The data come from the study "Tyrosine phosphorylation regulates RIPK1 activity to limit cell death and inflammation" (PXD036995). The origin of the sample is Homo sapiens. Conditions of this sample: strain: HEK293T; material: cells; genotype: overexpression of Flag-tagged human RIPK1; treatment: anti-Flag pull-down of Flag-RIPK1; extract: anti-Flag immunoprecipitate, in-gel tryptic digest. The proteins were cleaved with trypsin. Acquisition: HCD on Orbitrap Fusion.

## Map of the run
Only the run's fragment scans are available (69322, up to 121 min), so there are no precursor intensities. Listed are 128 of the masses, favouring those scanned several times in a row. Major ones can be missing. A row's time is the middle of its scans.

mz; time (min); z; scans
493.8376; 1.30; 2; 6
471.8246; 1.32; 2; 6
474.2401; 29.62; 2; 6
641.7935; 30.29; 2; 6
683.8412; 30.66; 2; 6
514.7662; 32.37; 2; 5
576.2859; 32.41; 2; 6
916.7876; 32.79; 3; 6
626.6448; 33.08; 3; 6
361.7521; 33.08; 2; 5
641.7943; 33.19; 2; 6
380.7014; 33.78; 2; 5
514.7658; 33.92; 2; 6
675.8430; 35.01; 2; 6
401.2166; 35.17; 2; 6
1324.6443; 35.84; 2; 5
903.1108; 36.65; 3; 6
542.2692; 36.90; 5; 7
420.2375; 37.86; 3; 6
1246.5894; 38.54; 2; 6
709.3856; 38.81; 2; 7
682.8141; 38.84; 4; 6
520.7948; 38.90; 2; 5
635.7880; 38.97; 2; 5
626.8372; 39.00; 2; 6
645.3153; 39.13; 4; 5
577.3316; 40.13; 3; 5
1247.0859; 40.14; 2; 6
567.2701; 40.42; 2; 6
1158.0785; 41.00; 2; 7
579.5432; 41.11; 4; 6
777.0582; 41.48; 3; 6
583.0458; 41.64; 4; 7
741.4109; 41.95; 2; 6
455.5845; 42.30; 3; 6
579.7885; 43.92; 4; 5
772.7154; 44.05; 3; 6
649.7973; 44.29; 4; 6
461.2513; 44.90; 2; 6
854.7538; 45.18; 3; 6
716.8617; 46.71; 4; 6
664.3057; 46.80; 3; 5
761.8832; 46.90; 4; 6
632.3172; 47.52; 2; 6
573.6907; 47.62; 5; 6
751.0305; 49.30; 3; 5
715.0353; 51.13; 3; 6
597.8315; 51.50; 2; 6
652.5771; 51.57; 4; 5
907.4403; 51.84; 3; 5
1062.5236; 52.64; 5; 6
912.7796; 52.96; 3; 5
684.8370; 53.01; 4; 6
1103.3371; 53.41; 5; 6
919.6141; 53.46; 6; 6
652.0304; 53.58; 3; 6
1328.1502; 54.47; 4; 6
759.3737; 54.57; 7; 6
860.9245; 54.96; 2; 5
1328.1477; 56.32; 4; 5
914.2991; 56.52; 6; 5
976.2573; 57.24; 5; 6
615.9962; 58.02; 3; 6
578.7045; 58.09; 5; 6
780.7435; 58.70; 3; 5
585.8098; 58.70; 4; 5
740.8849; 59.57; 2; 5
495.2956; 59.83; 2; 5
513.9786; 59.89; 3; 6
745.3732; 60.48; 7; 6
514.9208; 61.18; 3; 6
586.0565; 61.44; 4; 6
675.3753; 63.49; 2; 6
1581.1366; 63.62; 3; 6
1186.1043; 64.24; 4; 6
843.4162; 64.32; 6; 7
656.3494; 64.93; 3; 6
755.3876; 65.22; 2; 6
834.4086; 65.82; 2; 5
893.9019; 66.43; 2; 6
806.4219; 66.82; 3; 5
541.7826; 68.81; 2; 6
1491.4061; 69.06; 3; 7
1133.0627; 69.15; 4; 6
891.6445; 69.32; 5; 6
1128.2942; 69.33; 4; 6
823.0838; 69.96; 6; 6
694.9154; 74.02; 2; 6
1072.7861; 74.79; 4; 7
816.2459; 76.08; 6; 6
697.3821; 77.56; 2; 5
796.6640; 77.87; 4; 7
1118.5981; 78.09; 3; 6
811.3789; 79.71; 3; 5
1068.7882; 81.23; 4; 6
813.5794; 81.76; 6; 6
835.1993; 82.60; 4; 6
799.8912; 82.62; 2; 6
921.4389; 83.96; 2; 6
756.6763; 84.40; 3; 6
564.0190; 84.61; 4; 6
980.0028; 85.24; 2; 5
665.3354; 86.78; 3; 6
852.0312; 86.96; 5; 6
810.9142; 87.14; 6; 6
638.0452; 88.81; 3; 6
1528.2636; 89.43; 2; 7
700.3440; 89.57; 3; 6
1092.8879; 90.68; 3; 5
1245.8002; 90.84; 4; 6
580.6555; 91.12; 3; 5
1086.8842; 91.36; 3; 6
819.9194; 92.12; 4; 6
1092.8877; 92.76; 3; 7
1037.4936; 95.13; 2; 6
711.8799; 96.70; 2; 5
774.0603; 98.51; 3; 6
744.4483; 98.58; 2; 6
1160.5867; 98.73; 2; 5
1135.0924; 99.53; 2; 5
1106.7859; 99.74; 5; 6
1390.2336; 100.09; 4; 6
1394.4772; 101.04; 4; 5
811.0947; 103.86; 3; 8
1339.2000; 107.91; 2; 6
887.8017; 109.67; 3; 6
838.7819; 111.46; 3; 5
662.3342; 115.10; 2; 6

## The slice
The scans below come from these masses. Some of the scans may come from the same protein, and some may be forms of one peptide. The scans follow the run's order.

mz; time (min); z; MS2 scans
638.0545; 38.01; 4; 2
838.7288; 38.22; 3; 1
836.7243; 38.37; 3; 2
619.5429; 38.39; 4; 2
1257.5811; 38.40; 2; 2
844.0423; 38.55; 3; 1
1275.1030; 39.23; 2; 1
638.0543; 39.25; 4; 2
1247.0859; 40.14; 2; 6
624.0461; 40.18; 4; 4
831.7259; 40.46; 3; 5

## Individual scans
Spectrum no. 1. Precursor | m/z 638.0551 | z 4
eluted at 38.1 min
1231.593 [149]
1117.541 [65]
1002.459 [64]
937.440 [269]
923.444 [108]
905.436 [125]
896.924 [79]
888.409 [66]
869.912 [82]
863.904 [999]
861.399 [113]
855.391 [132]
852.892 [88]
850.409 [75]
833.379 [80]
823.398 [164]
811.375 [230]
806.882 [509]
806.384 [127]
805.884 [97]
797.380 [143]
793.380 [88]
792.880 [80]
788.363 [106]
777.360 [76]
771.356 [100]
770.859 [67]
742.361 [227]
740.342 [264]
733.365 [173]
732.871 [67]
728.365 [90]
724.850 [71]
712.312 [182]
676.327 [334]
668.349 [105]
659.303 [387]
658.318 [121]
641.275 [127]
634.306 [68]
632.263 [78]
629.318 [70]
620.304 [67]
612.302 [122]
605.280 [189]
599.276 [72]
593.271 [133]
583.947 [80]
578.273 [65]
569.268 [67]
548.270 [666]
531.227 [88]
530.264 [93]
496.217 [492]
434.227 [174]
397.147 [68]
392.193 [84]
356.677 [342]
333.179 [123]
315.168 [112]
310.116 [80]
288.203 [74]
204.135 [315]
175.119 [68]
Possible sequences: {"[+57.0215]-VSHDPFAQQRPYENFQNTEGK": "about even, 40%", "VSH[+57.0215]DPFAQQRPYENFQNTEGK": "less likely, 30%"}
The site of the modification is ambiguous.
Source protein: Receptor-interacting serine/threonine-protein kinase 1 (RIPK1, Q13546), if the peptide is right
Fragment ions for the first candidate: {"y2": 204.14, "y3-H2O": 315.17, "y3": 333.18, "y4": 434.23, "b4": 496.22, "y5-H2O": 530.26, "y5": 548.27, "b5": 593.27, "b10++": 612.30, "y6-H2O": 658.32, "y6-NH3": 659.30, "y6": 676.33, "b6": 740.34, "b12++": 742.36, "y13++": 805.88, "y13++ M+1": 806.38, "b13++": 806.88, "b7": 811.38, "y7": 823.40, "b14-NH3++": 855.39, "y14-NH3++": 861.40, "b14++": 863.90, "y14++": 869.91, "y15-NH3++": 896.92, "y15++": 905.44, "y8": 937.44}

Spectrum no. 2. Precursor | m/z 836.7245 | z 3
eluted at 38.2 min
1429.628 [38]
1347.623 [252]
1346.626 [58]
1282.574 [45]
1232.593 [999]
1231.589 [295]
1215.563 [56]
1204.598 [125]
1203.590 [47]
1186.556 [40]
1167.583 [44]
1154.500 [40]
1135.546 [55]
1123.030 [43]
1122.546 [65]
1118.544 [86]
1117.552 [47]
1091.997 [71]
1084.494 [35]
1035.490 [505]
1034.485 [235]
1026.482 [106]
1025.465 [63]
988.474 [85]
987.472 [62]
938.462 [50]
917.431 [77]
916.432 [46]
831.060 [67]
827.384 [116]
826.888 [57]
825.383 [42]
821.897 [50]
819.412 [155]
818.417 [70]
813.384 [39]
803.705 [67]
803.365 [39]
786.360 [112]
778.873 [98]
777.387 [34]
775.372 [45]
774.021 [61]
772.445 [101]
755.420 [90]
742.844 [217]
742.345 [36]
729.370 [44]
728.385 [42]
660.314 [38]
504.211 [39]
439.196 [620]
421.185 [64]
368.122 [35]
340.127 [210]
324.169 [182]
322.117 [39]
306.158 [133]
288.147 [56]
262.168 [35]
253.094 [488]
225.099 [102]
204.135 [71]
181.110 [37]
Possible sequences: {"VSHDP[+15.9949]FAQQRPYENFQNTEGK": "less likely, 25%", "VSHDPFAQQRP[+15.9949]YENFQNTEGK": "less likely, 10%"}
The site of the modification is ambiguous.
Source protein: Receptor-interacting serine/threonine-protein kinase 1 (RIPK1, Q13546), if the peptide is right
Fragment ions for the first candidate: {"y2": 204.14, "b3-H2O": 306.16, "int(SHD-H2O)": 322.12, "b3": 324.17, "int(SHD)": 340.13, "b4-H2O": 421.19, "b4": 439.20, "int(PYEN)": 504.21, "y20+++": 803.71, "precursor-NH3+++": 831.06, "y17++": 1035.49, "y18-NH3++": 1084.49}

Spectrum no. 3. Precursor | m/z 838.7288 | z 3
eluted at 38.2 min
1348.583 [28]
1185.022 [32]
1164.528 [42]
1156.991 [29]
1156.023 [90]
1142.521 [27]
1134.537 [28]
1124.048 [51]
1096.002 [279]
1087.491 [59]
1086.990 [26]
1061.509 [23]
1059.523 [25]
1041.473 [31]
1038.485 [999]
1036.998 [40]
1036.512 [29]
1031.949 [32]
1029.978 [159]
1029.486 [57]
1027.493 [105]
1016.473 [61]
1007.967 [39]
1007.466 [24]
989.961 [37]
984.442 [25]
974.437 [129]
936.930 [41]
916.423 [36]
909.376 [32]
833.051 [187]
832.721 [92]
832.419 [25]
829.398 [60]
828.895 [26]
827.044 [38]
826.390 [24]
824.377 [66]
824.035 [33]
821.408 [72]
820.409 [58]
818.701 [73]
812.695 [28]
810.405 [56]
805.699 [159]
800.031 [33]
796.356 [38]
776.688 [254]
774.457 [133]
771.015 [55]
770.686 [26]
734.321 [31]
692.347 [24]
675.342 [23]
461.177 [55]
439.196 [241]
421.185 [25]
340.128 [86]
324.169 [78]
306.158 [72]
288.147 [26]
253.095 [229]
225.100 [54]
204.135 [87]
Possible sequences: {"VSHDPFAQQRPYENFQNTEGK plus a sodium ion in place of a proton (+21.982 Da), site not determined": "about even, 40%"}
Source protein: Receptor-interacting serine/threonine-protein kinase 1 (RIPK1, Q13546), if the peptide is right
Fragment ions: {"y2": 204.14, "int(SH)": 225.10, "int(HD)": 253.10, "b3-H2O": 306.16, "b3": 324.17, "int(SHD)": 340.13, "b4-H2O": 421.19, "b4": 439.20, "y19+++": 776.69, "y20+++": 805.70, "precursor-H2O+++": 832.72, "precursor-NH3+++": 833.05, "y15++": 916.42, "y16++": 989.96, "y17-H2O++": 1029.49, "y17-NH3++": 1029.98, "y17++": 1038.49, "y18-H2O++": 1086.99, "y18-NH3++": 1087.49, "y18++": 1096.00, "b19++": 1156.02, "y19++": 1164.53, "y11": 1348.58}

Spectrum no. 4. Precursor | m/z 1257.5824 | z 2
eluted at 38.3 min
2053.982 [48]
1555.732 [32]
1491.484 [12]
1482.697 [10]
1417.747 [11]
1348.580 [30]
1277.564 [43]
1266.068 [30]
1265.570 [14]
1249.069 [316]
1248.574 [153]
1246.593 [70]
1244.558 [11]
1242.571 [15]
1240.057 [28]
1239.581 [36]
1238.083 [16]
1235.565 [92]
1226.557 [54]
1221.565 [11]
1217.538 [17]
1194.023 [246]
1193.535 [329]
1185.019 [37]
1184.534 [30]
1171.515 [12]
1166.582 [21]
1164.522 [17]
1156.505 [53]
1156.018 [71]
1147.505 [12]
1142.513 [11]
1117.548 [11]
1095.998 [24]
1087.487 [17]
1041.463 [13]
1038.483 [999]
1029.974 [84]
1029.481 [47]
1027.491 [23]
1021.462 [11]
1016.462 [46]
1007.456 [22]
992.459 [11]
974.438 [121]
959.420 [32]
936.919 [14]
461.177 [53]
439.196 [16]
Possible sequences: {"VSHDPFAQQRPYENFQNTEGK + a sodium ion in place of a proton (+21.982 Da) (site open)": "about even, 40%"}
Source protein: Receptor-interacting serine/threonine-protein kinase 1 (RIPK1, Q13546), if the peptide is right
Fragment ions: {"b4": 439.20, "y8": 959.42, "b9-H2O": 992.46, "b17-NH3++": 1021.46, "y17-H2O++": 1029.48, "b17++": 1029.97, "y17++": 1038.48, "y18-NH3++": 1087.49, "y18++": 1096.00, "b19-NH3++": 1147.51, "b19++": 1156.02, "y19++": 1164.52, "b10": 1166.58, "b20++": 1184.53, "b11-NH3": 1246.59, "precursor-H2O++": 1248.57, "precursor-NH3++": 1249.07, "y11": 1348.58, "b13": 1555.73}

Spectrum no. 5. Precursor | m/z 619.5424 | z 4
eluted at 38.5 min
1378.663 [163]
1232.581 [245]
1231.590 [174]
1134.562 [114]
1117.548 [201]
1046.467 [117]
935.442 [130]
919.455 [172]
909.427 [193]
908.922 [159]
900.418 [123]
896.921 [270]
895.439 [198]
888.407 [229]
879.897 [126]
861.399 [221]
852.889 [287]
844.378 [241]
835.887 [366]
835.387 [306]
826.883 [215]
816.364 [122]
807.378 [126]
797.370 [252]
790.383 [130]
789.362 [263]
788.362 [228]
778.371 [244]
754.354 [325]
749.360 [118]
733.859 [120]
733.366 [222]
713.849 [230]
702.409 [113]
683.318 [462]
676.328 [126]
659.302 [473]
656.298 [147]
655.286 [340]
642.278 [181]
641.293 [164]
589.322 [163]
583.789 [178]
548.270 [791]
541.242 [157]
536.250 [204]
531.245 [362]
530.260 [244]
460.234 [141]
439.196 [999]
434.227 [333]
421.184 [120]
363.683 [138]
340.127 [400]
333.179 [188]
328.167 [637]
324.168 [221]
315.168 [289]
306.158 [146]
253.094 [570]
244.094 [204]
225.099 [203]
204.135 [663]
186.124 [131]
Possible sequences: {"VSHDPFAQQRPYENFQ[-17.0265]NTEGK": "about even, 60%", "VSHDPFAQQRPYEN[-17.0265]FQNTEGK": "less likely, 10%", "VSHDPFAQQRPYENFQN[-17.0265]TEGK": "less likely, 5%"}
The site of the modification is ambiguous.
Source protein: Receptor-interacting serine/threonine-protein kinase 1 (RIPK1, Q13546), if the peptide is right
Fragment ions for the first candidate: {"y2-H2O": 186.12, "y2": 204.14, "int(SH)": 225.10, "int(EN)": 244.09, "int(HD)": 253.09, "b3-H2O": 306.16, "y3-H2O": 315.17, "b3": 324.17, "y3": 333.18, "int(SHD)": 340.13, "b4-H2O": 421.18, "y4": 434.23, "b4": 439.20, "y5-H2O": 530.26, "y5-NH3": 531.25, "b5": 536.25, "y5": 548.27, "b10++": 583.79, "y6-H2O": 641.29, "y6-NH3": 642.28, "y11++": 655.29, "y6": 659.30, "b6": 683.32, "b12++": 713.85, "b7": 754.35, "b13++": 778.37, "y7-H2O": 788.36, "y13++": 797.37, "b14-NH3++": 826.88, "b14++": 835.39, "b14++ M+1": 835.89, "y14-NH3++": 852.89, "y14++": 861.40, "y15-NH3++": 888.41, "y15++": 896.92, "b15-NH3++": 900.42, "b15++": 908.92, "b15++ M+1": 909.43}

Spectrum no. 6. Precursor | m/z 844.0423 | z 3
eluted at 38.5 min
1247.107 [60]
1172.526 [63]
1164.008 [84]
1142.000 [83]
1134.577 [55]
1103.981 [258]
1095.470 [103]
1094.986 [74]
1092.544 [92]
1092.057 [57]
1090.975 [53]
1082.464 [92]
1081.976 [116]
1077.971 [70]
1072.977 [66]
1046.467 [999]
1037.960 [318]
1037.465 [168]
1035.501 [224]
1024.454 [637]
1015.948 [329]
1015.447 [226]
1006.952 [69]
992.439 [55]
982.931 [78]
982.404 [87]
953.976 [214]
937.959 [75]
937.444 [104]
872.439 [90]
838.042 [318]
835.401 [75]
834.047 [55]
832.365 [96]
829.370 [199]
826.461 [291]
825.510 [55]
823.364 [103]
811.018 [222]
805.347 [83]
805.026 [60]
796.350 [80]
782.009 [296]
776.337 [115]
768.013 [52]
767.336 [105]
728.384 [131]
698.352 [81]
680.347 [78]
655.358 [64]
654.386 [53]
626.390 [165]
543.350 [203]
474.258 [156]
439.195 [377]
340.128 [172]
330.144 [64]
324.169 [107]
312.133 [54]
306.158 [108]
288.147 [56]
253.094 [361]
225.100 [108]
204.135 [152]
Possible sequences: {"VSHDPFAQQRPYENFQNTEGK and a calcium ion in place of two protons (+37.947 Da), position not fixed by the fragments": "about even, 40%"}
Source protein: Receptor-interacting serine/threonine-protein kinase 1 (RIPK1, Q13546), if the peptide is right
Fragment ions: {"y2": 204.14, "b3-H2O": 306.16, "b3": 324.17, "int(SHD)": 340.13, "b4": 439.20, "int(PFAQQR)": 728.38, "y19+++": 782.01, "y20+++": 811.02, "precursor-H2O+++": 838.04, "y8": 937.44, "b16-H2O++": 982.93, "y17-H2O++": 1037.47, "y17-NH3++": 1037.96, "y17++": 1046.47, "b18-NH3++": 1090.98, "y18-H2O++": 1094.99, "y18-NH3++": 1095.47, "y18++": 1103.98, "b19++": 1164.01, "y19++": 1172.53}

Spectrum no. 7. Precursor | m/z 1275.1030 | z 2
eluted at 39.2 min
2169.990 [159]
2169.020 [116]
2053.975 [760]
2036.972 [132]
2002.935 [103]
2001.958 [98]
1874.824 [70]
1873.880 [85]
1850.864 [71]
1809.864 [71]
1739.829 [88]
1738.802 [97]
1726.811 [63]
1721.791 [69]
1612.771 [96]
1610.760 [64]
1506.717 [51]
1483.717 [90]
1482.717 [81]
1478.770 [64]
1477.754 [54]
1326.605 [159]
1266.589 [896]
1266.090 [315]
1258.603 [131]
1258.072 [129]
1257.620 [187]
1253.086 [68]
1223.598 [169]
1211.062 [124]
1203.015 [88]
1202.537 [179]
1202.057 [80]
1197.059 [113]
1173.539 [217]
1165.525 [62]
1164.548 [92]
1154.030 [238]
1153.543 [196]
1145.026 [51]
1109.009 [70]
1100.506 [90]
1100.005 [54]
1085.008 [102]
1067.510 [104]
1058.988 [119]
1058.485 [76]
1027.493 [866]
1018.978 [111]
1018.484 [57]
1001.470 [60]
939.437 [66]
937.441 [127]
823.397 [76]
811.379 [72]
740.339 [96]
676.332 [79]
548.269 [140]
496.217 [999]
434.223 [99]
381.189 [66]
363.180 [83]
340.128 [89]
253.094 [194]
Possible sequences: {"[+57.0215]-VSHDPFAQQRPYENFQNTEGK": "more likely than not, 80%"}
Source protein: Receptor-interacting serine/threonine-protein kinase 1 (RIPK1, Q13546), if the peptide is right
Fragment ions: {"int(HD)": 253.09, "int(SHD)": 340.13, "b3-H2O": 363.18, "b3": 381.19, "y4": 434.22, "b4": 496.22, "y5": 548.27, "y6": 676.33, "b6": 740.34, "b7": 811.38, "y7": 823.40, "y8": 937.44, "b8": 939.44, "b16++": 1001.47, "y17-H2O++": 1018.48, "y17-NH3++": 1018.98, "y17++": 1027.49, "b17++": 1058.49, "b17++ M+1": 1058.99, "b9": 1067.51, "y18++": 1085.01, "b18-H2O++": 1100.01, "b18-NH3++": 1100.51, "b18++": 1109.01, "y19-NH3++": 1145.03, "y19++": 1153.54, "b19-H2O++": 1164.55, "b19++": 1173.54, "y20++": 1197.06, "b20++": 1202.06, "b10": 1223.60, "precursor-H2O++": 1266.09, "precursor-NH3++": 1266.59, "y11": 1326.61, "y12": 1482.72, "b12": 1483.72, "y13": 1610.76, "b13": 1612.77, "y14-NH3": 1721.79, "b14": 1726.81, "y14": 1738.80, "y15": 1809.86, "b15": 1873.88, "b16": 2001.96, "y17-NH3": 2036.97, "y17": 2053.98, "y18": 2169.02}

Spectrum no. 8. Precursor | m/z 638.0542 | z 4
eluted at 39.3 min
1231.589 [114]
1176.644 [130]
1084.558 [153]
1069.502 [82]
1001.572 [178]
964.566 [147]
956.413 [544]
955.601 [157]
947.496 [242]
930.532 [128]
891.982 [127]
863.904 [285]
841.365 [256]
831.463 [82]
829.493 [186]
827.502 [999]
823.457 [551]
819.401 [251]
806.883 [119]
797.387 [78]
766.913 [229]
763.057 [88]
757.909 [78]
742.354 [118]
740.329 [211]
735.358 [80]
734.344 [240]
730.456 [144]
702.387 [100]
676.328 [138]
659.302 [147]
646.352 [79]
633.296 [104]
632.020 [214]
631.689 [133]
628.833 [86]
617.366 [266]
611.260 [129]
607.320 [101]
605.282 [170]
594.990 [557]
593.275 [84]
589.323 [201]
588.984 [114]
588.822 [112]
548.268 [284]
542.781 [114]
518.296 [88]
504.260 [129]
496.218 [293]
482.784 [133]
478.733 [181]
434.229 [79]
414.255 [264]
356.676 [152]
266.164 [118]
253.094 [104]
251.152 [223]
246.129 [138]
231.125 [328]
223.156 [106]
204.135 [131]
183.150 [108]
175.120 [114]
Possible sequences: {"VSH[+57.0215]DPFAQQRPYENFQNTEGK": "less likely, 35%", "[+57.0215]-VSHDPFAQQRPYENFQNTEGK": "less likely, 30%"}
The site of the modification is ambiguous.
Source protein: Receptor-interacting serine/threonine-protein kinase 1 (RIPK1, Q13546), if the peptide is right
Fragment ions for the first candidate: {"y2": 204.14, "y4": 434.23, "b4": 496.22, "y5": 548.27, "b5": 593.28, "y6-NH3": 659.30, "y6": 676.33, "b6": 740.33, "b12++": 742.35, "b13++": 806.88, "b14++": 863.90}

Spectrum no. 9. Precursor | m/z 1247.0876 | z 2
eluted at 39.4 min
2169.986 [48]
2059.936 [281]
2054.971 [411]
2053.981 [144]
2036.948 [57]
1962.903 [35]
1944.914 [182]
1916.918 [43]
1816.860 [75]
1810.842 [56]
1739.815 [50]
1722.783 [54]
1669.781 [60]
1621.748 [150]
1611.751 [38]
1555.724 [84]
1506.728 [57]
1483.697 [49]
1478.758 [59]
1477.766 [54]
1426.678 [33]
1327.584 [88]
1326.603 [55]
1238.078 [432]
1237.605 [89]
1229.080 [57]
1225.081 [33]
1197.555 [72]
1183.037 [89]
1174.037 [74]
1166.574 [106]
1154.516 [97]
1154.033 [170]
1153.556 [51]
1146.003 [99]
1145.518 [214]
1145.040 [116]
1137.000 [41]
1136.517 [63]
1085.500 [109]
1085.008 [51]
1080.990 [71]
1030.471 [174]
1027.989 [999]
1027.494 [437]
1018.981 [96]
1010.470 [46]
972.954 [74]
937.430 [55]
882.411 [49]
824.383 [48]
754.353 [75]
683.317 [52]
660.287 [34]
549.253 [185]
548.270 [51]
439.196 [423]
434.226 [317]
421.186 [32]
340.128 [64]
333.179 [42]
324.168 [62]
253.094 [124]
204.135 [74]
Possible sequences: {"VSHDPFAQQRPYENFQN[+0.9840]TEGK": "almost certain, 99%"}
Source protein: Receptor-interacting serine/threonine-protein kinase 1 (RIPK1, Q13546)
Fragment ions: {"y2": 204.14, "int(HD)": 253.09, "b3": 324.17, "y3": 333.18, "int(SHD)": 340.13, "b4-H2O": 421.19, "y4": 434.23, "b4": 439.20, "y5": 549.25, "y6-NH3": 660.29, "b6": 683.32, "b7": 754.35, "y7": 824.38, "b8": 882.41, "b16++": 972.95, "b9": 1010.47, "y17-H2O++": 1018.98, "y17++": 1027.99, "b17++": 1030.47, "b18++": 1080.99, "y18++": 1085.50, "b19-H2O++": 1136.52, "b19-NH3++": 1137.00, "y19-H2O++": 1145.04, "b19++": 1145.52, "y19++": 1154.03, "b10": 1166.57, "b20++": 1174.04, "y20++": 1197.56, "precursor-H2O++": 1238.08, "y11": 1327.58, "b12": 1426.68, "y12": 1483.70, "b13": 1555.72, "y13": 1611.75, "b14": 1669.78, "y14-NH3": 1722.78, "y14": 1739.82, "y15": 1810.84, "b15": 1816.86, "a16": 1916.92, "b16": 1944.91, "y17-H2O": 2036.95, "y17": 2054.97, "b17": 2059.94, "y18": 2169.99}

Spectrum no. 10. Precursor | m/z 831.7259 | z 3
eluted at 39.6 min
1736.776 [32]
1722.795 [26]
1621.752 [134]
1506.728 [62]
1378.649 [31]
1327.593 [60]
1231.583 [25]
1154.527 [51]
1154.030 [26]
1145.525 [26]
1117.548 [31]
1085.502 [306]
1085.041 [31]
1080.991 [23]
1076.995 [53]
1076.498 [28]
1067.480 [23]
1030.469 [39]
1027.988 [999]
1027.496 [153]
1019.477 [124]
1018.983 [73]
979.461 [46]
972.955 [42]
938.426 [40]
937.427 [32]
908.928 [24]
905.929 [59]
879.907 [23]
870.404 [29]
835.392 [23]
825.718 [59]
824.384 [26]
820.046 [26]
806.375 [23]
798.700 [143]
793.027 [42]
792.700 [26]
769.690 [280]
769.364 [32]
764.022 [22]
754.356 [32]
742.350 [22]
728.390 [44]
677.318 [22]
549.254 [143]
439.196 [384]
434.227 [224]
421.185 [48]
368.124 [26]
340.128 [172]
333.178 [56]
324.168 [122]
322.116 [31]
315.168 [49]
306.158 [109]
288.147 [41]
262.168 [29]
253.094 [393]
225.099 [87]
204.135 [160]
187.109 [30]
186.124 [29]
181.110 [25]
The same neutral mass as scan 9, in a different charge state and at about the same time. Recurring here: scan 9's y3, y4, y5, y7, y11, y17++, y18++ and y19++.
Possible sequences: {"VSHDPFAQQRPYENFQN[+0.9840]TEGK": "almost certain, 99%"}
Source protein: Receptor-interacting serine/threonine-protein kinase 1 (RIPK1, Q13546)
Fragment ions: {"y2-H2O": 186.12, "b2": 187.11, "y2": 204.14, "int(SH)": 225.10, "int(HD)": 253.09, "b3-H2O": 306.16, "y3-H2O": 315.17, "int(SHD-H2O)": 322.12, "b3": 324.17, "y3": 333.18, "int(SHD)": 340.13, "b4-H2O": 421.19, "y4": 434.23, "b4": 439.20, "y5": 549.25, "y6": 677.32, "int(PFAQQR)": 728.39, "y12++": 742.35, "b7": 754.36, "b13-H2O++": 769.36, "y19+++": 769.69, "y20+++": 798.70, "y13++": 806.38, "y7": 824.38, "precursor-H2O+++": 825.72, "b14++": 835.39, "y14++": 870.40, "y15++": 905.93, "b15++": 908.93, "y8": 938.43, "b16++": 972.96, "y16++": 979.46, "y17-H2O++": 1018.98, "y17-NH3++": 1019.48, "y17++": 1027.99, "b17++": 1030.47, "y9": 1067.48, "y18-H2O++": 1076.50, "y18-NH3++": 1077.00, "b18++": 1080.99, "y18++": 1085.50, "b19++": 1145.53, "y19++": 1154.03, "y19++ M+1": 1154.53, "y11": 1327.59, "y14-NH3": 1722.80}

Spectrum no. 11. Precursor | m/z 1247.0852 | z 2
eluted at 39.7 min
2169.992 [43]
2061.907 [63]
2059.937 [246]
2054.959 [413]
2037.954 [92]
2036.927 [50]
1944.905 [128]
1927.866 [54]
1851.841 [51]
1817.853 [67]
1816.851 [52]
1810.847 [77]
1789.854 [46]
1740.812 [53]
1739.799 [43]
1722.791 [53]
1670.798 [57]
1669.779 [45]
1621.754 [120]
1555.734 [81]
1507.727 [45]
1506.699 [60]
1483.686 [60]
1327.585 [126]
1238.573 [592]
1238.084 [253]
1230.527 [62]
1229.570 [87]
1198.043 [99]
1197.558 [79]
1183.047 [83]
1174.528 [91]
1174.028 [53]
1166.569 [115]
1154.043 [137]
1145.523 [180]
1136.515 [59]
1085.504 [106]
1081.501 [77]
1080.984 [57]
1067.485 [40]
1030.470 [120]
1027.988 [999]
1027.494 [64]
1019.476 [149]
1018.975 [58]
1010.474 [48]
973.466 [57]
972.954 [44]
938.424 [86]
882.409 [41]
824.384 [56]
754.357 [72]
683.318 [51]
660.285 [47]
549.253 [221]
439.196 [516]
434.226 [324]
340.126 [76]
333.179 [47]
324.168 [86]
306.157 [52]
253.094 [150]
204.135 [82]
The same neutral mass as scan 10, at another charge and at about the same time. Recurring here: scan 10's y3, y4, y5, y7, y8, y11, y17++ and y18++.
Possible sequences: {"VSHDPFAQQRPYENFQN[+0.9840]TEGK": "almost certain, 99%"}
Source protein: Receptor-interacting serine/threonine-protein kinase 1 (RIPK1, Q13546)
Fragment ions: {"y2": 204.14, "int(HD)": 253.09, "b3-H2O": 306.16, "b3": 324.17, "y3": 333.18, "int(SHD)": 340.13, "y4": 434.23, "b4": 439.20, "y5": 549.25, "y6-NH3": 660.29, "b6": 683.32, "b7": 754.36, "y7": 824.38, "b8": 882.41, "y8": 938.42, "b16++": 972.95, "b9": 1010.47, "y17-H2O++": 1018.98, "y17-NH3++": 1019.48, "y17++": 1027.99, "b17++": 1030.47, "y18++": 1085.50, "b19-H2O++": 1136.52, "b19++": 1145.52, "b10": 1166.57, "b20++": 1174.03, "b20++ M+1": 1174.53, "y10": 1230.53, "precursor-H2O++": 1238.08, "precursor-NH3++": 1238.57, "y11": 1327.59, "y12": 1483.69, "b13": 1555.73, "b14": 1669.78, "y14-NH3": 1722.79, "y14": 1739.80, "y14 M+1": 1740.81, "y15": 1810.85, "b15": 1816.85, "b15 M+1": 1817.85, "b16-NH3": 1927.87, "b16": 1944.91, "y17-NH3": 2037.95, "y17": 2054.96, "b17": 2059.94, "y18": 2169.99}

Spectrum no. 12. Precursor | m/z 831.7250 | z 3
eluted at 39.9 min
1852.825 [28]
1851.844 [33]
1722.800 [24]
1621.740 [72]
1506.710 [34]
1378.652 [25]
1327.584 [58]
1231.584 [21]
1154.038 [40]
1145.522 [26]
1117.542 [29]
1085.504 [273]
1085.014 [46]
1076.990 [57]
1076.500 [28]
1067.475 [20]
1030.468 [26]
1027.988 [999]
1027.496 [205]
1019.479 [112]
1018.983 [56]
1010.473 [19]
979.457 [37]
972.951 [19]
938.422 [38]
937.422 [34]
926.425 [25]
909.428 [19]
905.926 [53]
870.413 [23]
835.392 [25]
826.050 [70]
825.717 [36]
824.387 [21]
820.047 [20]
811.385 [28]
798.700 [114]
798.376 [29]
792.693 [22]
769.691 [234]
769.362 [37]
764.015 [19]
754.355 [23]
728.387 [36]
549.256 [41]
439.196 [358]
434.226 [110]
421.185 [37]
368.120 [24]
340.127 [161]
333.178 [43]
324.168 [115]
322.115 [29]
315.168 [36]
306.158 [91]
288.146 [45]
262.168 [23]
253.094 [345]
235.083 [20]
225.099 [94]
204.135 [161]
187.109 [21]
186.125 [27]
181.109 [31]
The same neutral mass as scan 11, in a different charge state and at about the same time. The peaks in common include scan 11's y3, y4, y5, y7, y8, y11, y17++ and y18++.
Possible sequences: {"VSHDPFAQQRPYENFQN[+0.9840]TEGK": "almost certain, 99%"}
Source protein: Receptor-interacting serine/threonine-protein kinase 1 (RIPK1, Q13546)
Fragment ions: {"y2-H2O": 186.13, "b2": 187.11, "y2": 204.14, "int(SH)": 225.10, "int(HD)": 253.09, "b3-H2O": 306.16, "y3-H2O": 315.17, "int(SHD-H2O)": 322.12, "b3": 324.17, "y3": 333.18, "int(SHD)": 340.13, "b4-H2O": 421.19, "y4": 434.23, "b4": 439.20, "y5": 549.26, "int(PFAQQR)": 728.39, "b7": 754.36, "b13-H2O++": 769.36, "y19+++": 769.69, "y20+++": 798.70, "y7": 824.39, "precursor-H2O+++": 825.72, "precursor-NH3+++": 826.05, "b14++": 835.39, "y14++": 870.41, "y15++": 905.93, "y8": 938.42, "b16++": 972.95, "y16++": 979.46, "b9": 1010.47, "y17-H2O++": 1018.98, "y17-NH3++": 1019.48, "y17++": 1027.99, "b17++": 1030.47, "y9": 1067.48, "y18-H2O++": 1076.50, "y18-NH3++": 1076.99, "y18++": 1085.50, "b19++": 1145.52, "y19++": 1154.04, "y11": 1327.58, "y14-NH3": 1722.80}

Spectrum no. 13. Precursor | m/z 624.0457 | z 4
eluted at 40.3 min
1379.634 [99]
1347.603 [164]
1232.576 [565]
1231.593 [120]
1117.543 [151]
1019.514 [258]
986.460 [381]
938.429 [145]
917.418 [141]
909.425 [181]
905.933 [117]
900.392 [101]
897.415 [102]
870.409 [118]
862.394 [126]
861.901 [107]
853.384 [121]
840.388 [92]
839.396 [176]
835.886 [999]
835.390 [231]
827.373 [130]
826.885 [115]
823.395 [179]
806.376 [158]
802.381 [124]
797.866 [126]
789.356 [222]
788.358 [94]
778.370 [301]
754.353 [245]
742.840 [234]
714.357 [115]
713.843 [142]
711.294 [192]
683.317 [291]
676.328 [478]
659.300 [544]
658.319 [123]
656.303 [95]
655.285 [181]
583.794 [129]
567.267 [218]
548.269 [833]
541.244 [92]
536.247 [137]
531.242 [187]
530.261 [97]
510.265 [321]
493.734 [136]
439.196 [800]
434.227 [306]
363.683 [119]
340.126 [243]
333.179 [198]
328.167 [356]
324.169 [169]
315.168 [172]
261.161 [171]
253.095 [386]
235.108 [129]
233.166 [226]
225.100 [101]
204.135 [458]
Same neutral mass as scan 12, at another charge and at about the same time. A modification may sit on another residue here, which would move the fragments between the two sites. Recurring here: scan 12's b4, b7, y2, y3, y4, y8, y14++ and y15++.
Possible sequences: {"VSHDPFAQQRPYEN[+0.9840]FQNTEGK": "almost certain, 99%"}
Source protein: Receptor-interacting serine/threonine-protein kinase 1 (RIPK1, Q13546)
Fragment ions: {"y2": 204.14, "int(SH)": 225.10, "int(HD)": 253.10, "y3-H2O": 315.17, "b3": 324.17, "y3": 333.18, "int(SHD)": 340.13, "y4": 434.23, "b4": 439.20, "y5-H2O": 530.26, "y5-NH3": 531.24, "b5": 536.25, "y5": 548.27, "b10++": 583.79, "y11-H2O++": 655.29, "y6-H2O": 658.32, "y6-NH3": 659.30, "y6": 676.33, "b6": 683.32, "b12++": 713.84, "b7": 754.35, "b13++": 778.37, "y13-NH3++": 797.87, "y13++": 806.38, "y7": 823.40, "b14-H2O++": 826.89, "b14-NH3++": 827.37, "b14++": 835.89, "y14-NH3++": 861.90, "y14++": 870.41, "y15-NH3++": 897.42, "y15++": 905.93, "b15++": 909.43, "y8": 938.43}

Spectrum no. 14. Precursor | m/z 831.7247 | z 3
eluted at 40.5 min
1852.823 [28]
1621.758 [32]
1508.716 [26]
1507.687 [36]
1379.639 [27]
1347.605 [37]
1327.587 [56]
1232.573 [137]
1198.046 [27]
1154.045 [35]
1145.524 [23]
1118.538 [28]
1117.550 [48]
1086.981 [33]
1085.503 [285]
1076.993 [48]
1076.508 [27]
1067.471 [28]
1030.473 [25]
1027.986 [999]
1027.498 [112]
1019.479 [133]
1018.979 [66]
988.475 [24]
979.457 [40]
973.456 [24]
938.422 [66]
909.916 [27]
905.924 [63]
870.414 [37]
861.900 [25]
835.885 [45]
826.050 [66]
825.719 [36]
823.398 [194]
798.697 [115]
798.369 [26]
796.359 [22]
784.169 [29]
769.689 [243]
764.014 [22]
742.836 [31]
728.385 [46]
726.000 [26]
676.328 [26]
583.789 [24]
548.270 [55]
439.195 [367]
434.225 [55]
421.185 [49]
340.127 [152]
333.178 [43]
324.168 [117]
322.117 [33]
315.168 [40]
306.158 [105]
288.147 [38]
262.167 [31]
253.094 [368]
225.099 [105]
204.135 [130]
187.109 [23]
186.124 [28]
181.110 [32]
Same precursor as scan 12. A modification may sit on another residue here, which would move the fragments between the two sites. The peaks in common include scan 12's y11, y14++, y15++, y16++, y17++, y18++, y19+++ and y20+++.
Possible sequences: {"VSHDPFAQQRPYEN[+0.9840]FQNTEGK": "almost certain, 99%"}
Source protein: Receptor-interacting serine/threonine-protein kinase 1 (RIPK1, Q13546)
Fragment ions: {"y2-H2O": 186.12, "b2": 187.11, "y2": 204.14, "int(SH)": 225.10, "int(HD)": 253.09, "b3-H2O": 306.16, "y3-H2O": 315.17, "int(SHD-H2O)": 322.12, "b3": 324.17, "y3": 333.18, "int(SHD)": 340.13, "b4-H2O": 421.19, "y4": 434.23, "b4": 439.20, "y5": 548.27, "b10++": 583.79, "y6": 676.33, "int(PFAQQR)": 728.39, "y19+++": 769.69, "y20+++": 798.70, "y7": 823.40, "precursor-H2O+++": 825.72, "precursor-NH3+++": 826.05, "b14++": 835.89, "y14-NH3++": 861.90, "y14++": 870.41, "y15++": 905.92, "y8": 938.42, "b16++": 973.46, "y16++": 979.46, "y17-H2O++": 1018.98, "y17-NH3++": 1019.48, "y17++": 1027.99, "b17++": 1030.47, "y9": 1067.47, "y18-NH3++": 1076.99, "y18++": 1085.50, "b19++": 1145.52, "y11": 1327.59}

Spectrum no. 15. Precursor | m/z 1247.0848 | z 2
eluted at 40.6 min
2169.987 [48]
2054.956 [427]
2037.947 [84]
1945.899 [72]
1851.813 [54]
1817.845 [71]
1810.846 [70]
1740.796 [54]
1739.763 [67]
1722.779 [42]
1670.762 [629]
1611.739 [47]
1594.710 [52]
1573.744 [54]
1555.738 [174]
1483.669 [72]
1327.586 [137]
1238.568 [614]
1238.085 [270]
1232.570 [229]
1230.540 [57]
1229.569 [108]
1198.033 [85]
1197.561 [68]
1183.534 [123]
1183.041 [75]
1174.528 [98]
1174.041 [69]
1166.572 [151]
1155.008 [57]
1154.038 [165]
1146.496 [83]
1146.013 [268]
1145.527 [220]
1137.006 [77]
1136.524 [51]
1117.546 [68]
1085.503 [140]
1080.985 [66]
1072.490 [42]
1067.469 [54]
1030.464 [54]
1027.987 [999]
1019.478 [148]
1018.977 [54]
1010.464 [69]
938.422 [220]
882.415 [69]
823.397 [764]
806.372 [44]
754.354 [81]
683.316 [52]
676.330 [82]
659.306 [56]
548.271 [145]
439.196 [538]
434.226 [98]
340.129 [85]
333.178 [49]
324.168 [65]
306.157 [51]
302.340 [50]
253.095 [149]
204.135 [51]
Same precursor as scan 11. A modification may sit on another residue here, which would move the fragments between the two sites. The peaks in common include that scan's y10, y11, y12, y15, y17, y17++, y18 and y18++.
Possible sequences: {"VSHDPFAQQRPYEN[+0.9840]FQNTEGK": "almost certain, 99%"}
Source protein: Receptor-interacting serine/threonine-protein kinase 1 (RIPK1, Q13546)
Fragment ions: {"y2": 204.14, "int(HD)": 253.10, "b3-H2O": 306.16, "b3": 324.17, "y3": 333.18, "int(SHD)": 340.13, "y4": 434.23, "b4": 439.20, "y5": 548.27, "y6-NH3": 659.31, "y6": 676.33, "b6": 683.32, "b7": 754.35, "y13++": 806.37, "y7": 823.40, "b8": 882.42, "y8": 938.42, "b9": 1010.46, "y17-H2O++": 1018.98, "y17-NH3++": 1019.48, "y17++": 1027.99, "b17++": 1030.46, "y9": 1067.47, "b18-NH3++": 1072.49, "b18++": 1080.99, "y18++": 1085.50, "b19-H2O++": 1136.52, "b19-NH3++": 1137.01, "b19++": 1145.53, "y19++": 1154.04, "b10": 1166.57, "b20++": 1174.04, "y20++": 1197.56, "y10": 1230.54, "precursor-H2O++": 1238.09, "precursor-NH3++": 1238.57, "y11": 1327.59, "y12": 1483.67, "b13": 1555.74, "y13-NH3": 1594.71, "y13": 1611.74, "b14": 1670.76, "y14-NH3": 1722.78, "y15": 1810.85, "b15": 1817.85, "b16": 1945.90, "y17-NH3": 2037.95, "y17": 2054.96, "y18": 2169.99}

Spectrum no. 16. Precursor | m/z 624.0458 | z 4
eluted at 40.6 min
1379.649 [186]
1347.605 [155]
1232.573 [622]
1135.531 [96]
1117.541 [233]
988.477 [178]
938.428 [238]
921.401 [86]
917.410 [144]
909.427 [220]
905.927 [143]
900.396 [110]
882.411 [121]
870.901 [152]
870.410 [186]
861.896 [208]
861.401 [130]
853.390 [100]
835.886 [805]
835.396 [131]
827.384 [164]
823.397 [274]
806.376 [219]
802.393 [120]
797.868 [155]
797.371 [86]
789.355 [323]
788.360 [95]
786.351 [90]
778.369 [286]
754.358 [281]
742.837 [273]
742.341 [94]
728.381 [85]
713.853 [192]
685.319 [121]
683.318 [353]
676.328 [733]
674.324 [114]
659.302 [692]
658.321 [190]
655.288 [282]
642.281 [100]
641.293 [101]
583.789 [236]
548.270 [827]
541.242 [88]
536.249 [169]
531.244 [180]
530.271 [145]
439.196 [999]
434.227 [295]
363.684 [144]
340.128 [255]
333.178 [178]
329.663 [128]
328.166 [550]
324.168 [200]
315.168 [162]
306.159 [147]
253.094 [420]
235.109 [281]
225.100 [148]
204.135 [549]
Same precursor as scan 13 and at about the same time. The peaks in common include scan 13's y4, y5, y6, y7, y8, y13++, y14++ and y15++.
Possible sequences: {"VSHDPFAQQRPYEN[+0.9840]FQNTEGK": "almost certain, 99%"}
Source protein: Receptor-interacting serine/threonine-protein kinase 1 (RIPK1, Q13546)
Fragment ions: {"y2": 204.14, "int(SH)": 225.10, "int(HD)": 253.09, "b3-H2O": 306.16, "y3-H2O": 315.17, "b3": 324.17, "y6-H2O++": 329.66, "y3": 333.18, "int(SHD)": 340.13, "y4": 434.23, "b4": 439.20, "y5-NH3": 531.24, "b5": 536.25, "y5": 548.27, "b10++": 583.79, "y11-H2O++": 655.29, "y6-H2O": 658.32, "y6-NH3": 659.30, "y6": 676.33, "b6": 683.32, "b12++": 713.85, "y12++": 742.34, "b7": 754.36, "b13++": 778.37, "y13-H2O++": 797.37, "y13-NH3++": 797.87, "y13++": 806.38, "y7": 823.40, "b14++": 835.89, "y14-H2O++": 861.40, "y14-NH3++": 861.90, "y14++": 870.41, "b8": 882.41, "y15++": 905.93, "b15++": 909.43, "y8-NH3": 921.40, "y8": 938.43}

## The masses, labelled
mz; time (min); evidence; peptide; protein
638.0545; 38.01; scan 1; [+57.0215]-VSHDPFAQQRPYENFQNTEGK (only a guess); RIPK1, if the peptide is right
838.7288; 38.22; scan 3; VSHDPFAQQRPYENFQNTEGK with a sodium ion in place of a proton (+21.982 Da); the site is not settled (only a guess); RIPK1, if the peptide is right
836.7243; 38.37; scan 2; VSHDP[+15.9949]FAQQRPYENFQNTEGK (only a guess); RIPK1, if the peptide is right
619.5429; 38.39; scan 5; VSHDPFAQQRPYENFQ[-17.0265]NTEGK (uncertain); RIPK1, if the peptide is right
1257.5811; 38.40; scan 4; VSHDPFAQQRPYENFQNTEGK with a sodium ion in place of a proton (+21.982 Da); the site is not settled (only a guess); RIPK1, if the peptide is right
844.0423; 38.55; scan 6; VSHDPFAQQRPYENFQNTEGK and a calcium ion in place of two protons (+37.947 Da), position not fixed by the fragments (only a guess); RIPK1, if the peptide is right
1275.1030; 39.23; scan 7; [+57.0215]-VSHDPFAQQRPYENFQNTEGK (uncertain); RIPK1, if the peptide is right
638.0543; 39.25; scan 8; VSH[+57.0215]DPFAQQRPYENFQNTEGK (only a guess); RIPK1, if the peptide is right
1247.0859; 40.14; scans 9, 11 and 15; VSHDPFAQQRPYEN[+0.9840]FQNTEGK; RIPK1
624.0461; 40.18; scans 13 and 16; VSHDPFAQQRPYEN[+0.9840]FQNTEGK; RIPK1
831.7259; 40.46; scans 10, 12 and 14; VSHDPFAQQRPYEN[+0.9840]FQNTEGK; RIPK1